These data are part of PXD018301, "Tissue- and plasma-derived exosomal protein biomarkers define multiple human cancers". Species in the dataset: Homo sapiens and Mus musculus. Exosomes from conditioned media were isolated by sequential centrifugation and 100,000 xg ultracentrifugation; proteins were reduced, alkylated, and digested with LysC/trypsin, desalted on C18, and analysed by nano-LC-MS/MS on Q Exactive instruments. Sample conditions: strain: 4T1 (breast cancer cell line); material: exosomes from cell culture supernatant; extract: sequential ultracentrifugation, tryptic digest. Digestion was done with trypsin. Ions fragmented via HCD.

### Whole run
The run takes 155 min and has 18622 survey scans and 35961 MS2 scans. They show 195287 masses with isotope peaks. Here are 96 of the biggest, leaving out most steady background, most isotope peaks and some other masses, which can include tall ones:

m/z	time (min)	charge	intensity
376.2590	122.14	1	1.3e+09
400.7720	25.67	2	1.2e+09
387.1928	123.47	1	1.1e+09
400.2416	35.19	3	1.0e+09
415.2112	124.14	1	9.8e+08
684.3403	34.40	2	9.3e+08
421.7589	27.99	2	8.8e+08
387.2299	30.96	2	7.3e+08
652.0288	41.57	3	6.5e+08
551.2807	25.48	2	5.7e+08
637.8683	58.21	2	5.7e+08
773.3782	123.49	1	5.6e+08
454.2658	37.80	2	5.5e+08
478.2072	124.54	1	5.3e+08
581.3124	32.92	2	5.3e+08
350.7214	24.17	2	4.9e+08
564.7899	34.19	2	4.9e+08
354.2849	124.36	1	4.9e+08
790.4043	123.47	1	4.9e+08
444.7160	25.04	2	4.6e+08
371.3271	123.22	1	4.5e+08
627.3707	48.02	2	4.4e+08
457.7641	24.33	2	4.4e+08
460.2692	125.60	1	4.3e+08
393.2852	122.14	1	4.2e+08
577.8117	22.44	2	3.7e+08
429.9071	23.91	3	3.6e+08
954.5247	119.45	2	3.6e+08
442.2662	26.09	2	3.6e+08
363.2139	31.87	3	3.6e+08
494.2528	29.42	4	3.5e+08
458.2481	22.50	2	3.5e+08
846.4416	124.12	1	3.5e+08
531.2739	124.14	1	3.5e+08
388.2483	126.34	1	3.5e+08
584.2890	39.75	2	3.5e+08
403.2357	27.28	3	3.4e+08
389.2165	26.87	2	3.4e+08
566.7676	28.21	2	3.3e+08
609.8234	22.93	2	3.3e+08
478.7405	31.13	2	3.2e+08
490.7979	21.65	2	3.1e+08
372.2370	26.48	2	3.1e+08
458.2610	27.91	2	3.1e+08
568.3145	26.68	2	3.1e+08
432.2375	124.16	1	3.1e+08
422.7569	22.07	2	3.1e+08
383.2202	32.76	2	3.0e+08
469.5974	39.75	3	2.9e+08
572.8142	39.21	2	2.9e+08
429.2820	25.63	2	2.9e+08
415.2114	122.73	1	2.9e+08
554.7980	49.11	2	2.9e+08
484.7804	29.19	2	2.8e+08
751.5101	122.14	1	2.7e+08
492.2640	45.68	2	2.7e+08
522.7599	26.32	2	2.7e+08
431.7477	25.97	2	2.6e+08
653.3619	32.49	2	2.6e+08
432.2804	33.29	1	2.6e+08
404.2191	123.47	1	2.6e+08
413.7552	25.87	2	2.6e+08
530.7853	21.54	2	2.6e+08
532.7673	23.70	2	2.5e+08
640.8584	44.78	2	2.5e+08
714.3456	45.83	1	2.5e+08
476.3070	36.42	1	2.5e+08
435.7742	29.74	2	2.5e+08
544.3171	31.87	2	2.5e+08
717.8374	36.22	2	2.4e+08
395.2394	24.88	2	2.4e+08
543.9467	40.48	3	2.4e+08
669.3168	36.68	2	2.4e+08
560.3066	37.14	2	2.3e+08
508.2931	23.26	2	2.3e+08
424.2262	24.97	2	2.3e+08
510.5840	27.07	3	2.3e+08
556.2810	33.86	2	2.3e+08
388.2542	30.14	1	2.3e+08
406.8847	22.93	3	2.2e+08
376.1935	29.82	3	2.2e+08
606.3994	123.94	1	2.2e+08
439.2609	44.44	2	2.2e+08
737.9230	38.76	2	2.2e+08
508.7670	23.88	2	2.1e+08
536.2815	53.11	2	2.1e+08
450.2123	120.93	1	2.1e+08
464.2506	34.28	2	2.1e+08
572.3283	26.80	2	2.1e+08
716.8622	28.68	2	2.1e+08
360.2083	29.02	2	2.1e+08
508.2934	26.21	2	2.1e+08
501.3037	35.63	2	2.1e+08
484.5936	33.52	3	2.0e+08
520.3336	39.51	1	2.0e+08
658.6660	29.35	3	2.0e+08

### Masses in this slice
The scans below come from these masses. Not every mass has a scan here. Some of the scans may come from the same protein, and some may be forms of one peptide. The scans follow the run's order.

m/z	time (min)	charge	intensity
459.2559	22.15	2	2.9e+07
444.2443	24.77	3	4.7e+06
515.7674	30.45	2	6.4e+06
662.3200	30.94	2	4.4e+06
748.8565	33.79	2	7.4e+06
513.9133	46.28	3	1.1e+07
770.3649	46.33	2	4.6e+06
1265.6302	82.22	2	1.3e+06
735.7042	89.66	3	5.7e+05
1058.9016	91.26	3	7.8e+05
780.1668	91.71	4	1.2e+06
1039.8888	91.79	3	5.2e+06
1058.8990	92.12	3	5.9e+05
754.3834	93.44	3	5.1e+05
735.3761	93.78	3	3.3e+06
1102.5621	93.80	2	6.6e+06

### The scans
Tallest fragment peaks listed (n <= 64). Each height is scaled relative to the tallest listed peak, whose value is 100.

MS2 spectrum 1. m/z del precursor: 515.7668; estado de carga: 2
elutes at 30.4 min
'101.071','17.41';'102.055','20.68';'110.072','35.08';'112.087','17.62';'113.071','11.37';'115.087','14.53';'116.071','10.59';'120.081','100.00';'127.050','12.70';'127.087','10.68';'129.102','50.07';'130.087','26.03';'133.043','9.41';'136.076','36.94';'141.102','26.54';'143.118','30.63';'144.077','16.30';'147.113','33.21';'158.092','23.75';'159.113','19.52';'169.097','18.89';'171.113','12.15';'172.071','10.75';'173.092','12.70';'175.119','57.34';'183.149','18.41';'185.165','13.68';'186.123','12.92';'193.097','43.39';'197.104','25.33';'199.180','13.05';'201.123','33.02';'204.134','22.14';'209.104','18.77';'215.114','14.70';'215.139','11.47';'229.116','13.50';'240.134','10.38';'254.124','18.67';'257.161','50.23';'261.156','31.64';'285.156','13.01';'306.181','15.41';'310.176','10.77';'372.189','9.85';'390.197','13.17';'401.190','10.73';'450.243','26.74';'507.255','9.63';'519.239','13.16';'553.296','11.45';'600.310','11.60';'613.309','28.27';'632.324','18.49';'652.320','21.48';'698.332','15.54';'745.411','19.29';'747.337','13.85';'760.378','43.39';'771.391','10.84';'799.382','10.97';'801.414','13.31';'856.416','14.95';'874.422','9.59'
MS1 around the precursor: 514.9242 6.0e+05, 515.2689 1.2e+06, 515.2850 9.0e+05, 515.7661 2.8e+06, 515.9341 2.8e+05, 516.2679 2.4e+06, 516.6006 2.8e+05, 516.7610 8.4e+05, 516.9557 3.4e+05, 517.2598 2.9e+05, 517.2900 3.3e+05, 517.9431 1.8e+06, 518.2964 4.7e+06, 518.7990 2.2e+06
Ion assignments:
  175.119 y1
  450.243 y4
  613.309 y5
  760.378 y6
  652.320 b5
  799.382 b6
  856.416 b7
  158.092 y1-NH3
  215.114 y2-NH3
  254.124 b2-NH3
  401.190 b3-NH3
  771.391 a6
  507.255 prec-NH3^2+
  112.087 R-NH3 immonium
  120.081 F immonium
  136.076 Y immonium
Top candidate: [Carbamidomethyl]-GRFYAFGR, 65%
Protein: Elongation factor 2 (Eef2, P58252), if the peptide is right

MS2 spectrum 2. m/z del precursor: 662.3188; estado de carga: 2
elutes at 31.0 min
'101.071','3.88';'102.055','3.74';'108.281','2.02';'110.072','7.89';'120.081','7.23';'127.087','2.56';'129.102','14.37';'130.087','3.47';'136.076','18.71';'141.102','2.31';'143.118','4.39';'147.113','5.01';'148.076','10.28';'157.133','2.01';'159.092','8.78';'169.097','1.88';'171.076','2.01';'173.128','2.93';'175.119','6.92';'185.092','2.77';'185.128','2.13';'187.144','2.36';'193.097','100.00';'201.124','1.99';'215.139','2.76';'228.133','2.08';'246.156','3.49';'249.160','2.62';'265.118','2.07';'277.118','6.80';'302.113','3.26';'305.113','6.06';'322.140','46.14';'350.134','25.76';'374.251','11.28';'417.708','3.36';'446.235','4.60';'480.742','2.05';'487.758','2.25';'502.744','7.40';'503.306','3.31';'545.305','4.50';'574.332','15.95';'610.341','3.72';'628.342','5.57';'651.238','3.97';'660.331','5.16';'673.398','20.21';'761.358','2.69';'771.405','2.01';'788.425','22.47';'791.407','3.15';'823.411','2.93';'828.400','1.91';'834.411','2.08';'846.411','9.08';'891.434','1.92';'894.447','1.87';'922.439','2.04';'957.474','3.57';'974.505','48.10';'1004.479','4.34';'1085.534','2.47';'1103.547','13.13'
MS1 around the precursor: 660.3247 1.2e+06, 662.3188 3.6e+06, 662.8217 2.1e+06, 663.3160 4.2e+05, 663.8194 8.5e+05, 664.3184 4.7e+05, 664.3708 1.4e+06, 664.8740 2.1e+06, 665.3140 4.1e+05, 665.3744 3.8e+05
Ion assignments:
  147.113 y1
  374.251 y3
  574.332 y5
  673.398 y6
  788.425 y7
  974.505 y8
  487.758 y8^2+
  1103.547 y9
  350.134 b2
  651.238 b4
  129.102 y1-H2O
  130.087 y1-NH3
  771.405 y7-NH3
  957.474 y8-NH3
  1085.534 y9-H2O
  193.097 a1
  322.140 a2
  302.113 WD internal
  102.055 E immonium
  136.076 Y immonium
  159.092 W immonium
Top candidate: [Carbamidomethyl]-YEWDVAEARK, 80%
Protein: Elongation factor 2 (Eef2, P58252), if the peptide is right

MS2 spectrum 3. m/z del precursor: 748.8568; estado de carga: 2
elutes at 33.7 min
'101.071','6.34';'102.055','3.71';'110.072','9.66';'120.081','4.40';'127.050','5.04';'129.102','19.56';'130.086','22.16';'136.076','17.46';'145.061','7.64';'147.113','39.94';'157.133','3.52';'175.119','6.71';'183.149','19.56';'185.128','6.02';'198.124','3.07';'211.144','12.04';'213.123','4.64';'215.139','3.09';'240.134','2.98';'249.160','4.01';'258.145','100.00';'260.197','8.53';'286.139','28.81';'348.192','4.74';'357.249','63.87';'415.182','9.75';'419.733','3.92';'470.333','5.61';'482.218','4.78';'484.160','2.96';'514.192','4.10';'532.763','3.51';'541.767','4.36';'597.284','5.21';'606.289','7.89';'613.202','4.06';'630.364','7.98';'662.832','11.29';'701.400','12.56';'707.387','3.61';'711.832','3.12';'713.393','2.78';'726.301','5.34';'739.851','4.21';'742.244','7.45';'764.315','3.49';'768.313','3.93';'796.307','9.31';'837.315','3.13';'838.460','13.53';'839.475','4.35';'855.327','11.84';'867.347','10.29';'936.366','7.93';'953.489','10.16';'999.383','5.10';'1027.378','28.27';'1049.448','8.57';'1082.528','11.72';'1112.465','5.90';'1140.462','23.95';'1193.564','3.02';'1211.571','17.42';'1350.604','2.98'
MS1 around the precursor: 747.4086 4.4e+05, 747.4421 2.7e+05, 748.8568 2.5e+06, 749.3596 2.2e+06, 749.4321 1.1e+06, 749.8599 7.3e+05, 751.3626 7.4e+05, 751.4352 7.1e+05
Ion assignments:
  147.113 y1
  260.197 y2
  357.249 y3
  470.333 y4
  630.364 y5
  701.400 y6
  838.460 y7
  419.733 y7^2+
  953.489 y8
  1082.528 y9
  541.767 y9^2+
  1211.571 y10
  606.289 y10^2+
  662.832 y11^2+
  286.139 b2
  415.182 b3
  796.307 b6
  867.347 b7
  1027.378 b8
  514.192 b8^2+
  1140.462 b9
  1350.604 b11
  129.102 y1-H2O
  130.086 y1-NH3
  532.763 y9-H2O^2+
  1193.564 y10-H2O
  597.284 y10-H2O^2+
  145.061 a1
  258.145 a2
  768.313 a6
  999.383 a8
  1112.465 a9
  739.851 prec-H2O^2+
  183.149 IP-CO internal
  211.144 IP internal
  482.218 HAC[Carbamidomethyl]I internal
  484.160 DHAC[Carbamidomethyl] internal
  102.055 E immonium
  110.072 H immonium
Top candidate: [Carbamidomethyl]-DLEEDHAC[Carbamidomethyl]IPIK, 50%; D[Carbamidomethyl]LEEDHAC[Carbamidomethyl]IPIK, 40%
These differ only in where the modification sits.
Protein: Elongation factor 2 (Eef2, P58252)

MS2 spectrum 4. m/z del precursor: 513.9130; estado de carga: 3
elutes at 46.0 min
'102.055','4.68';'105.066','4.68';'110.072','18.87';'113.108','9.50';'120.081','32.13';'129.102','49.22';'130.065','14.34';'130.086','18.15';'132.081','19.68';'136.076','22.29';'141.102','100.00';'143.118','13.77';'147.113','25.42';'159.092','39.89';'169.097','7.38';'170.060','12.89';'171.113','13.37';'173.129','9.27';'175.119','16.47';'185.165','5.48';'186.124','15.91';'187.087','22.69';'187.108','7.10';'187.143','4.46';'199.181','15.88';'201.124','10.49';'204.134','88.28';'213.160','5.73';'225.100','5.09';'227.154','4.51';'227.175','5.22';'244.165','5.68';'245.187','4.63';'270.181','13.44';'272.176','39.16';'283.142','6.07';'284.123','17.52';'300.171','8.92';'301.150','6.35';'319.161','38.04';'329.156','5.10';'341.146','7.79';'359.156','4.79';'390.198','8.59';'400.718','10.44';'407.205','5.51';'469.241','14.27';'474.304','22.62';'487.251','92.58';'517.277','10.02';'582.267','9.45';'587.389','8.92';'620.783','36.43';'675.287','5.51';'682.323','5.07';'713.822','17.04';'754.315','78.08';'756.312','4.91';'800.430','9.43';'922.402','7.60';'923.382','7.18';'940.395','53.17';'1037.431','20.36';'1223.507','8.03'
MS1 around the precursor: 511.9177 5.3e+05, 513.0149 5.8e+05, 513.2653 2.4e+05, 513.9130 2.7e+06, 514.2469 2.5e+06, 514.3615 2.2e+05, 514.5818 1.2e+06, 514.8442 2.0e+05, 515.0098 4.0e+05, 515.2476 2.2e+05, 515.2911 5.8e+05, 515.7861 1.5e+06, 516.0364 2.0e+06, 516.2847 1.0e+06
Ion assignments:
  147.113 y1
  204.134 y2
  319.161 y3
  390.198 y4
  487.251 y5
  620.783 y11^2+
  713.822 y12^2+
  300.171 b2
  129.102 y1-H2O
  130.086 y1-NH3
  186.124 y2-H2O
  187.108 y2-NH3
  301.150 y3-H2O
  187.087 y4-NH3^2+
  272.176 a2
  141.102 PA-CO internal
  169.097 PA internal
  284.123 DPA internal
  329.156 GDR internal
  341.146 PAN[Deamidated]G internal
  582.267 DRYF internal
  120.081 F immonium
  136.076 Y immonium
  159.092 W immonium
Top candidate: LWGDRYFDPAN[Deamidated]GK, 99%
Protein: Elongation factor 2 (Eef2, P58252)

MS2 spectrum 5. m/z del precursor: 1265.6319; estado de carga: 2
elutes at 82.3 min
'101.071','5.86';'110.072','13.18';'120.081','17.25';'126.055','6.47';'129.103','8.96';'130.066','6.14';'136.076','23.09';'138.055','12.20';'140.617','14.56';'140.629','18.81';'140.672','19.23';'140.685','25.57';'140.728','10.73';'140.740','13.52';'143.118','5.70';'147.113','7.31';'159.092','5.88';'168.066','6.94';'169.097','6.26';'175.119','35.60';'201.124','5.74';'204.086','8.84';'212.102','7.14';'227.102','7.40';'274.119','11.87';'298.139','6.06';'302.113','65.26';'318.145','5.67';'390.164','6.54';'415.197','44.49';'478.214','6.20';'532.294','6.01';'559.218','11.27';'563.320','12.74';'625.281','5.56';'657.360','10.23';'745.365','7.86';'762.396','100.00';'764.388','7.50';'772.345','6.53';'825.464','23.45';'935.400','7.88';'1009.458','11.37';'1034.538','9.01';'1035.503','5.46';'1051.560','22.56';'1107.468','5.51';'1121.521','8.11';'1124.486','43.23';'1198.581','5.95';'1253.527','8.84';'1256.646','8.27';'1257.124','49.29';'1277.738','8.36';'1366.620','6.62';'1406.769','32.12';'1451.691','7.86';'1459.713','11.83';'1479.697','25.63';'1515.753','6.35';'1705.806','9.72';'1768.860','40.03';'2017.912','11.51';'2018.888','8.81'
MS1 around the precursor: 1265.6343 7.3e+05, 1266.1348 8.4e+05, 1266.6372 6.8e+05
Ion assignments:
  175.119 y1
  825.464 y6
  1051.560 y8
  1277.738 y10
  1406.769 y11
  1768.860 y14
  762.396 b6
  1009.458 b8
  1124.486 b9
  1253.527 b10
  1366.620 b11
  1479.697 b12
  1705.806 b14
  532.294 y4-NH3
  1034.538 y8-NH3
  745.365 b6-NH3
  1107.468 b9-NH3
  1257.124 prec-NH3^2+
  227.102 PE internal
  390.164 PEY internal
  120.081 F immonium
  136.076 Y immonium
Top candidate: RVFIMDSC[Carbamidomethyl]DELIPEYLNFIR, 90%
Protein: Heat shock protein HSP 90-beta (Hsp90ab1, P11499)

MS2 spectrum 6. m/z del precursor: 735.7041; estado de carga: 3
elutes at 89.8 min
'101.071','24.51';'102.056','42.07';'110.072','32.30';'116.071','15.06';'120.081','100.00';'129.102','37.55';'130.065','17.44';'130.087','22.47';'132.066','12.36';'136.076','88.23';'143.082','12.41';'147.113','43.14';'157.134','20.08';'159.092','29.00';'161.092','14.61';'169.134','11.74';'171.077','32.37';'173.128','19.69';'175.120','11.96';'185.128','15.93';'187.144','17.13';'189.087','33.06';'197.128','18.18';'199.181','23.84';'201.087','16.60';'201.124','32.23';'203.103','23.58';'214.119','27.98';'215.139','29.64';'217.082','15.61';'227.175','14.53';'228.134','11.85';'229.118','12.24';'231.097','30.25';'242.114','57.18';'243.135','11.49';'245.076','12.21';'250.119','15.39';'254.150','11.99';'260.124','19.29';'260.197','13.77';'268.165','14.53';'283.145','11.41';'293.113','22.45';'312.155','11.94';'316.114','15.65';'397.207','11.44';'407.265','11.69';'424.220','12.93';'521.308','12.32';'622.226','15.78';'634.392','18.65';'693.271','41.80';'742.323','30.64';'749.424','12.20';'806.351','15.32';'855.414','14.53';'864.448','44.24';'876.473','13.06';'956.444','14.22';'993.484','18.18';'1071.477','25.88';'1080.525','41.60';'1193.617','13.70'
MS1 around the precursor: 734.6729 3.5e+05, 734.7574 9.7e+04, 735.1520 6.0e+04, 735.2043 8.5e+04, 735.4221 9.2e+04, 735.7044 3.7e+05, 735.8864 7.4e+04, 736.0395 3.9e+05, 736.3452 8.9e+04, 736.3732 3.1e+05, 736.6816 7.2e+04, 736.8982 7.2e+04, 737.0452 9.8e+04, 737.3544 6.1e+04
Ion assignments:
  147.113 y1
  260.197 y2
  407.265 y3
  521.308 y4
  634.392 y5
  749.424 y6
  864.448 y7
  993.484 y8
  1080.525 y9
  189.087 b2
  260.124 b3
  129.102 y1-H2O
  130.087 y1-NH3
  171.077 b2-H2O
  242.114 b3-H2O
  161.092 a2
  157.134 AI-CO internal
  173.128 IS-CO internal
  185.128 AI internal
  201.124 IS internal
  215.139 EL-CO internal
  217.082 SE internal
  228.134 LN internal
  229.118 DL internal
  243.135 EL internal
  245.076 EN[Deamidated] internal
  293.113 YE internal
  424.220 LFY internal
  102.056 E immonium
  120.081 F immonium
  136.076 Y immonium
Top candidate: STAISLFYELSEN[Deamidated]DLNFIK, 99%
Protein: Elongation factor 2 (Eef2, P58252)

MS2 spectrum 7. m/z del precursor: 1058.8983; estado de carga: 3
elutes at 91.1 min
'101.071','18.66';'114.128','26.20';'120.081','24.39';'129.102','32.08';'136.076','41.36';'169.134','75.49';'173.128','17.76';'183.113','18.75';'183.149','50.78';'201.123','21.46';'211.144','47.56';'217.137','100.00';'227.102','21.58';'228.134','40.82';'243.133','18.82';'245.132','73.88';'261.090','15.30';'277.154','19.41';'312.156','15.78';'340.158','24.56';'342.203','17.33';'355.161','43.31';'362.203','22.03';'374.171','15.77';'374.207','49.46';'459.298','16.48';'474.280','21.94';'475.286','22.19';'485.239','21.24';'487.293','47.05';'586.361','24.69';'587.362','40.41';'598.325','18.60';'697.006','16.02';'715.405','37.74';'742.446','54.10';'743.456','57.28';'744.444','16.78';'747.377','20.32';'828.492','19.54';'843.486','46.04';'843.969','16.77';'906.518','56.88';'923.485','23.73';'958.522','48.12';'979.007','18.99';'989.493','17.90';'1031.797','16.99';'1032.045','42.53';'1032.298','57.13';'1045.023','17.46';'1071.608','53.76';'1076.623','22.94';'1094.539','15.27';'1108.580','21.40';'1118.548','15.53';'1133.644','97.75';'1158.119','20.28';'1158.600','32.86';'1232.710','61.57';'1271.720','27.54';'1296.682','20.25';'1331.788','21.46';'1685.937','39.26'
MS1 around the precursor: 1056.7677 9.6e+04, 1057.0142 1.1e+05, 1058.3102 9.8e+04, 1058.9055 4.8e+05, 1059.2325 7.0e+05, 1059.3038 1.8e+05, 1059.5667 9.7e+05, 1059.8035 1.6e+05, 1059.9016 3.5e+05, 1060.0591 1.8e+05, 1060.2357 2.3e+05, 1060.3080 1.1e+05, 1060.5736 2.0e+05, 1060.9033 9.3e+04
Ion assignments: none
Top candidate: no confident match

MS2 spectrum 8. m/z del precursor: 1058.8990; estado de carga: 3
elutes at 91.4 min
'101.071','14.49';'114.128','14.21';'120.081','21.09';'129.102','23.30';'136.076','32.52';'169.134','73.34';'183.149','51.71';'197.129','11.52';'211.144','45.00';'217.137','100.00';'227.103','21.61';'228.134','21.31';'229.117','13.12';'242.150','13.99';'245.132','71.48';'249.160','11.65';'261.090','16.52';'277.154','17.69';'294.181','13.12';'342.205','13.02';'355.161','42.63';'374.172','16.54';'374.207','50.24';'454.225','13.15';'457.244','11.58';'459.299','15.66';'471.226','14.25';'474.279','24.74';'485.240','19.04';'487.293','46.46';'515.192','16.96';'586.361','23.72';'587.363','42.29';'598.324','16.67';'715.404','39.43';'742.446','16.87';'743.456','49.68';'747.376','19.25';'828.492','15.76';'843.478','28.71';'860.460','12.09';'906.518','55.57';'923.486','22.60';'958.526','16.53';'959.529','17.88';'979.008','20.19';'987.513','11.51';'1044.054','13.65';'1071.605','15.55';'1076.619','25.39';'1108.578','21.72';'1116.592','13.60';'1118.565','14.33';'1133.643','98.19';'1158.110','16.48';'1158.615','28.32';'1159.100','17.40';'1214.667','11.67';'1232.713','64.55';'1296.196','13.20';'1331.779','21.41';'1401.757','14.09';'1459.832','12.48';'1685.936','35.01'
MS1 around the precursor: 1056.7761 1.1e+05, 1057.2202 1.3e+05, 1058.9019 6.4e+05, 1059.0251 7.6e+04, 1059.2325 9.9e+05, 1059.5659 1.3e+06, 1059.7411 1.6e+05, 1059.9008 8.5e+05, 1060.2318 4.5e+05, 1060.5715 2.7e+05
Ion assignments: none
Top candidate: not identified

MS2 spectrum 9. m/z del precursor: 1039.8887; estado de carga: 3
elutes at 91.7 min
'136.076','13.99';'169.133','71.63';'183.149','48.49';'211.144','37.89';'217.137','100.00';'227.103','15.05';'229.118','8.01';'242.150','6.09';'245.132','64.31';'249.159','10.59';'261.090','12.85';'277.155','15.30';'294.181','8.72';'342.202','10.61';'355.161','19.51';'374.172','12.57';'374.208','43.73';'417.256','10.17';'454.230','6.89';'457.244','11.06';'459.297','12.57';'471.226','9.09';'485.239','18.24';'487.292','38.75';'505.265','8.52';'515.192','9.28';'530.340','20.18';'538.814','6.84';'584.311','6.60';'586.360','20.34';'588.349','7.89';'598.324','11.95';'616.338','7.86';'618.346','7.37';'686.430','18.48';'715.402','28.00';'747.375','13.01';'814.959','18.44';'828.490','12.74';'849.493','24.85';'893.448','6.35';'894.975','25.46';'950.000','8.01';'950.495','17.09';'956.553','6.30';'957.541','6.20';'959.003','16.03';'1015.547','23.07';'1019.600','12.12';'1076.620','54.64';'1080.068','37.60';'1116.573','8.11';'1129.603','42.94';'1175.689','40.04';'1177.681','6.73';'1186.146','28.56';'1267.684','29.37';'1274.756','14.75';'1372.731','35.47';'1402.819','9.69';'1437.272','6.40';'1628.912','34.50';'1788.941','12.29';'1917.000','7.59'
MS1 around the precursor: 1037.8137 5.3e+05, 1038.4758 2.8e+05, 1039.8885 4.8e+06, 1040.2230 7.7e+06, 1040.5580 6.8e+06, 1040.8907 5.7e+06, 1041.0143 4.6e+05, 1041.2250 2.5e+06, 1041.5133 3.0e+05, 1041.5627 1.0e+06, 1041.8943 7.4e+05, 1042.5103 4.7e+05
Ion assignments:
  417.256 y3
  530.340 y4
  686.430 y6
  849.493 y7
  1019.600 y9
  1076.620 y10
  538.814 y10^2+
  1175.689 y11
  588.349 y11^2+
  1274.756 y12
  1402.819 y13
  1628.912 y15
  814.959 y15^2+
  1788.941 y16
  894.975 y16^2+
  1917.000 y17
  959.003 y17^2+
  1015.547 y18^2+
  1080.068 y19^2+
  1129.603 y20^2+
  1186.146 y21^2+
  1267.684 y22^2+
  1372.731 y24^2+
  1437.272 y25^2+
  245.132 b2
  374.172 b3
  471.226 b4
  584.311 b5
  747.375 b6
  950.000 y17-H2O^2+
  950.495 y17-NH3^2+
  217.137 a2
  183.149 PI-CO internal
  211.144 PI internal
  227.103 EP internal
  229.118 VE internal
  242.150 IQ internal
  249.159 IY-CO internal
  261.090 ME internal
  277.155 IY internal
  342.202 LVE internal
  355.161 PEQ internal
  374.208 PIY internal
  454.230 PEQV internal
  487.292 PIYL internal
  505.265 YLVE internal
  515.192 QC[Carbamidomethyl]PE internal
  586.360 PIYLV internal
  715.402 PIYLVE internal
  136.076 Y immonium
Top candidate: LMEPIYLVEIQC[Carbamidomethyl]PEQVVGGIYGVLNRK, 99%
Protein: Elongation factor 2 (Eef2, P58252)

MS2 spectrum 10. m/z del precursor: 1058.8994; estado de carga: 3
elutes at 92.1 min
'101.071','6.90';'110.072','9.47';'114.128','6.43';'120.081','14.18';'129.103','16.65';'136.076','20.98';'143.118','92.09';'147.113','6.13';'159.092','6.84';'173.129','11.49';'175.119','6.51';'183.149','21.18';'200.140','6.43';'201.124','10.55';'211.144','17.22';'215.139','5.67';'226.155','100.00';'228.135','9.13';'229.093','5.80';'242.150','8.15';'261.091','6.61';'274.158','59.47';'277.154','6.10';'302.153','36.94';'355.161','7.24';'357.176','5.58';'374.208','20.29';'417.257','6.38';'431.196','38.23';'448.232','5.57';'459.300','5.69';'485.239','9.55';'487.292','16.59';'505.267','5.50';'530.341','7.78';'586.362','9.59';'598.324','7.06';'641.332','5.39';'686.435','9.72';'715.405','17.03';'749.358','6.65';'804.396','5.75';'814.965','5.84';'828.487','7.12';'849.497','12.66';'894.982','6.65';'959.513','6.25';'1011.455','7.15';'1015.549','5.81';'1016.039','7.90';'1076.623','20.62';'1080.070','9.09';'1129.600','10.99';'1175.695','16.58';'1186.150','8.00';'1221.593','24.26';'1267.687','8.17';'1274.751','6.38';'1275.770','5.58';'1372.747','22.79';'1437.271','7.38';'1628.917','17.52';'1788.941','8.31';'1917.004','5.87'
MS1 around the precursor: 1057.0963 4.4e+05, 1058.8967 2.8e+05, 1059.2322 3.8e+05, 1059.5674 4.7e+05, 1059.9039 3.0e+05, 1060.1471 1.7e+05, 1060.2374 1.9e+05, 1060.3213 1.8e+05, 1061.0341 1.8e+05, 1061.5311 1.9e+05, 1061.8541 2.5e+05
Against scan 9, the neutral mass is about 57.03 Da heavier. Recurring here: that scan's y17, y18^2+, y19^2+, y20^2+, y21^2+, y22^2+, y24^2+ and y25^2+. Shifted by that mass: scan 9's b3 to 431.196, b5 to 641.332, b6 to 804.396.
Ion assignments:
  147.113 y1
  417.257 y3
  530.341 y4
  686.435 y6
  849.497 y7
  1076.623 y10
  1175.695 y11
  1274.751 y12
  1628.917 y15
  814.965 y15^2+
  1788.941 y16
  894.982 y16^2+
  1917.004 y17
  1015.549 y18^2+
  1080.070 y19^2+
  1129.600 y20^2+
  1186.150 y21^2+
  1267.687 y22^2+
  1372.747 y24^2+
  1437.271 y25^2+
  302.153 b2
  431.196 b3
  641.332 b5
  804.396 b6
  129.103 y1-H2O
  143.118 a1
  274.158 a2
  183.149 PI-CO internal
  200.140 QV-CO internal
  211.144 PI internal
  228.135 QV internal
  242.150 IQ internal
  261.091 ME internal
  277.154 IY internal
  355.161 PEQ internal
  357.176 EQV internal
  374.208 PIY internal
  487.292 PIYL internal
  505.267 YLVE internal
  586.362 PIYLV internal
  715.405 PIYLVE internal
  101.071 Q immonium
  136.076 Y immonium
Top candidate: [Carbamidomethyl]-LMEPIYLVEIQC[Carbamidomethyl]PEQVVGGIYGVLNRK, 55%; LM[Carbamidomethyl]EPIYLVEIQC[Carbamidomethyl]PEQVVGGIYGVLNRK, 15%
These differ only in where the modification sits.
Protein: Elongation factor 2 (Eef2, P58252), if the peptide is right

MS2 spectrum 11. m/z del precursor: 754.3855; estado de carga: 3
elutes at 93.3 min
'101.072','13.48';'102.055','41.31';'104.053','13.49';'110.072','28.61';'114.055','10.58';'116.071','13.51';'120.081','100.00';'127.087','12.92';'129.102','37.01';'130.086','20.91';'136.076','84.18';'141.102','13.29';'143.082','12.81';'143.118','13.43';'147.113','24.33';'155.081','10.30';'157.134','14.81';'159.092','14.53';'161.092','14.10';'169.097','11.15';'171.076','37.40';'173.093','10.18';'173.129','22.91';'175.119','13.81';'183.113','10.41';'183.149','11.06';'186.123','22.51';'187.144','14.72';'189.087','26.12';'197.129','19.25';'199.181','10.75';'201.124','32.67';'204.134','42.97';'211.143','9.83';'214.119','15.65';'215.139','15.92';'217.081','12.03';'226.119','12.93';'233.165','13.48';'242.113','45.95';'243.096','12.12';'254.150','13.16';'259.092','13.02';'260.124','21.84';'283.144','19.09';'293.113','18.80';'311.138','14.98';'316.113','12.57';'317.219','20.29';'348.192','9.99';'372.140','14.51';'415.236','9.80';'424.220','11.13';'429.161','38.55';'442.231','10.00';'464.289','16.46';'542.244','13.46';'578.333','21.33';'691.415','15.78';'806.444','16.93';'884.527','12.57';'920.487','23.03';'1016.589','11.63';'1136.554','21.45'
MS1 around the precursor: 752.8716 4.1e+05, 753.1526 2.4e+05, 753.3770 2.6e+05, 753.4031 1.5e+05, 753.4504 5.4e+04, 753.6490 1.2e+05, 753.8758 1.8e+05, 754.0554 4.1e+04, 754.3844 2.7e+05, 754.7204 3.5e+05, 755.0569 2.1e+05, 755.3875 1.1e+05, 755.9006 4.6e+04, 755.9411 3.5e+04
Ion assignments: none
Top candidate: unidentified

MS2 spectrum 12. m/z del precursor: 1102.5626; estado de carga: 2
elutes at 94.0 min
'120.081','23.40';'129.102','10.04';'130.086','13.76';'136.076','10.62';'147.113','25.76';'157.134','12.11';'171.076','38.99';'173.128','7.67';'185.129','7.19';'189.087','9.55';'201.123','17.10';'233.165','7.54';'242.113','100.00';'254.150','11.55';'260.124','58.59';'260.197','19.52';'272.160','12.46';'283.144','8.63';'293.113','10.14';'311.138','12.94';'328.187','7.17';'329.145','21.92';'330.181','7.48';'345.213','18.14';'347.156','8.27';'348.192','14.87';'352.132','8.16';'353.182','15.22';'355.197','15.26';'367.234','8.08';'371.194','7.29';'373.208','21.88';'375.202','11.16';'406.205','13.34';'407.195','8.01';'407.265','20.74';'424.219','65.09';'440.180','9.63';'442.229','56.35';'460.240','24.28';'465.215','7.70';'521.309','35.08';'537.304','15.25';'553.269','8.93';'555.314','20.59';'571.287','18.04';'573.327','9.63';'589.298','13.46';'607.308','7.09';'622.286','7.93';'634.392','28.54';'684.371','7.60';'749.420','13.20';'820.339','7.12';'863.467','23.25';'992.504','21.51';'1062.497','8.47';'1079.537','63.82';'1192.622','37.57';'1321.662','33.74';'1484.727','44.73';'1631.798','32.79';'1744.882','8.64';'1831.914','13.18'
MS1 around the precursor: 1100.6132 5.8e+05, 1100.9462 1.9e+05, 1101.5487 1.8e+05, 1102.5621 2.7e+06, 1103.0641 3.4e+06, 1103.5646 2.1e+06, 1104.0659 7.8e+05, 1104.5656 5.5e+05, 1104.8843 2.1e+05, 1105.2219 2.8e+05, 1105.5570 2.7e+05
Against scan 6, the neutral mass is about 0.98 Da lighter. The peaks in common include that scan's b2, b3, y1, y2, y3, y4, y5 and y6. Moved by the same mass: scan 6's y7 to 863.467, y8 to 992.504, y9 to 1079.537.
Ion assignments:
  147.113 y1
  260.197 y2
  407.265 y3
  521.309 y4
  634.392 y5
  749.420 y6
  863.467 y7
  992.504 y8
  1079.537 y9
  1192.622 y10
  1321.662 y11
  1484.727 y12
  1631.798 y13
  1744.882 y14
  1831.914 y15
  189.087 b2
  260.124 b3
  373.208 b4
  460.240 b5
  573.327 b6
  129.102 y1-H2O
  130.086 y1-NH3
  171.076 b2-H2O
  242.113 b3-H2O
  355.197 b4-H2O
  442.229 b5-H2O
  555.314 b6-H2O
  345.213 a4
  157.134 AI-CO internal
  173.128 IS-CO internal
  185.129 AI internal
  201.123 IS internal
  254.150 AIS-H2O internal
  272.160 AIS internal
  283.144 FY-CO internal
  293.113 YE internal
  311.138 FY internal
  330.181 SLF-H2O internal
  348.192 SLF internal
  375.202 LNF internal
  440.180 FYE internal
  553.269 LFYE internal
  120.081 F immonium
  136.076 Y immonium
Top candidate: STAISLFYELSENDLNFIK, 99%
Protein: Elongation factor 2 (Eef2, P58252)

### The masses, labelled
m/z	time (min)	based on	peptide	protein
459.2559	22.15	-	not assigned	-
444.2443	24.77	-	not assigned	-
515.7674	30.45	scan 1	[Carbamidomethyl]-GRFYAFGR (uncertain)	Eef2, if the peptide is right
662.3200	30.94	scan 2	[Carbamidomethyl]-YEWDVAEARK (uncertain)	Eef2, if the peptide is right
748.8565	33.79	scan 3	[Carbamidomethyl]-DLEEDHAC[Carbamidomethyl]IPIK (site uncertain)	Eef2
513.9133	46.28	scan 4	LWGDRYFDPAN[Deamidated]GK	Eef2
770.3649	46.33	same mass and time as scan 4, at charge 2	LWGDRYFDPAN[Deamidated]GK	Eef2
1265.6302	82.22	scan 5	RVFIMDSC[Carbamidomethyl]DELIPEYLNFIR	Hsp90ab1
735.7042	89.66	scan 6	STAISLFYELSEN[Deamidated]DLNFIK	Eef2
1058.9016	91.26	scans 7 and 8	not assigned	-
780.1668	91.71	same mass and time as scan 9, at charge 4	LMEPIYLVEIQC[Carbamidomethyl]PEQVVGGIYGVLNRK	Eef2
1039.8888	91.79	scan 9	LMEPIYLVEIQC[Carbamidomethyl]PEQVVGGIYGVLNRK	Eef2
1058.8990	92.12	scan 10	[Carbamidomethyl]-LMEPIYLVEIQC[Carbamidomethyl]PEQVVGGIYGVLNRK (uncertain)	Eef2, if the peptide is right
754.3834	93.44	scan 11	not assigned	-
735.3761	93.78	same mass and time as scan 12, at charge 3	STAISLFYELSENDLNFIK	Eef2
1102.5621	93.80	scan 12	STAISLFYELSENDLNFIK	Eef2

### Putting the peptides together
- Scans 3, 4, 6, 9 and 12: 4 peptides of Elongation factor 2 (Eef2, P58252). These scans cover residues 72-90, 260-272, 560-571 and 740-766 of its 858 residues. Scans 1, 2 and 10 may belong here too.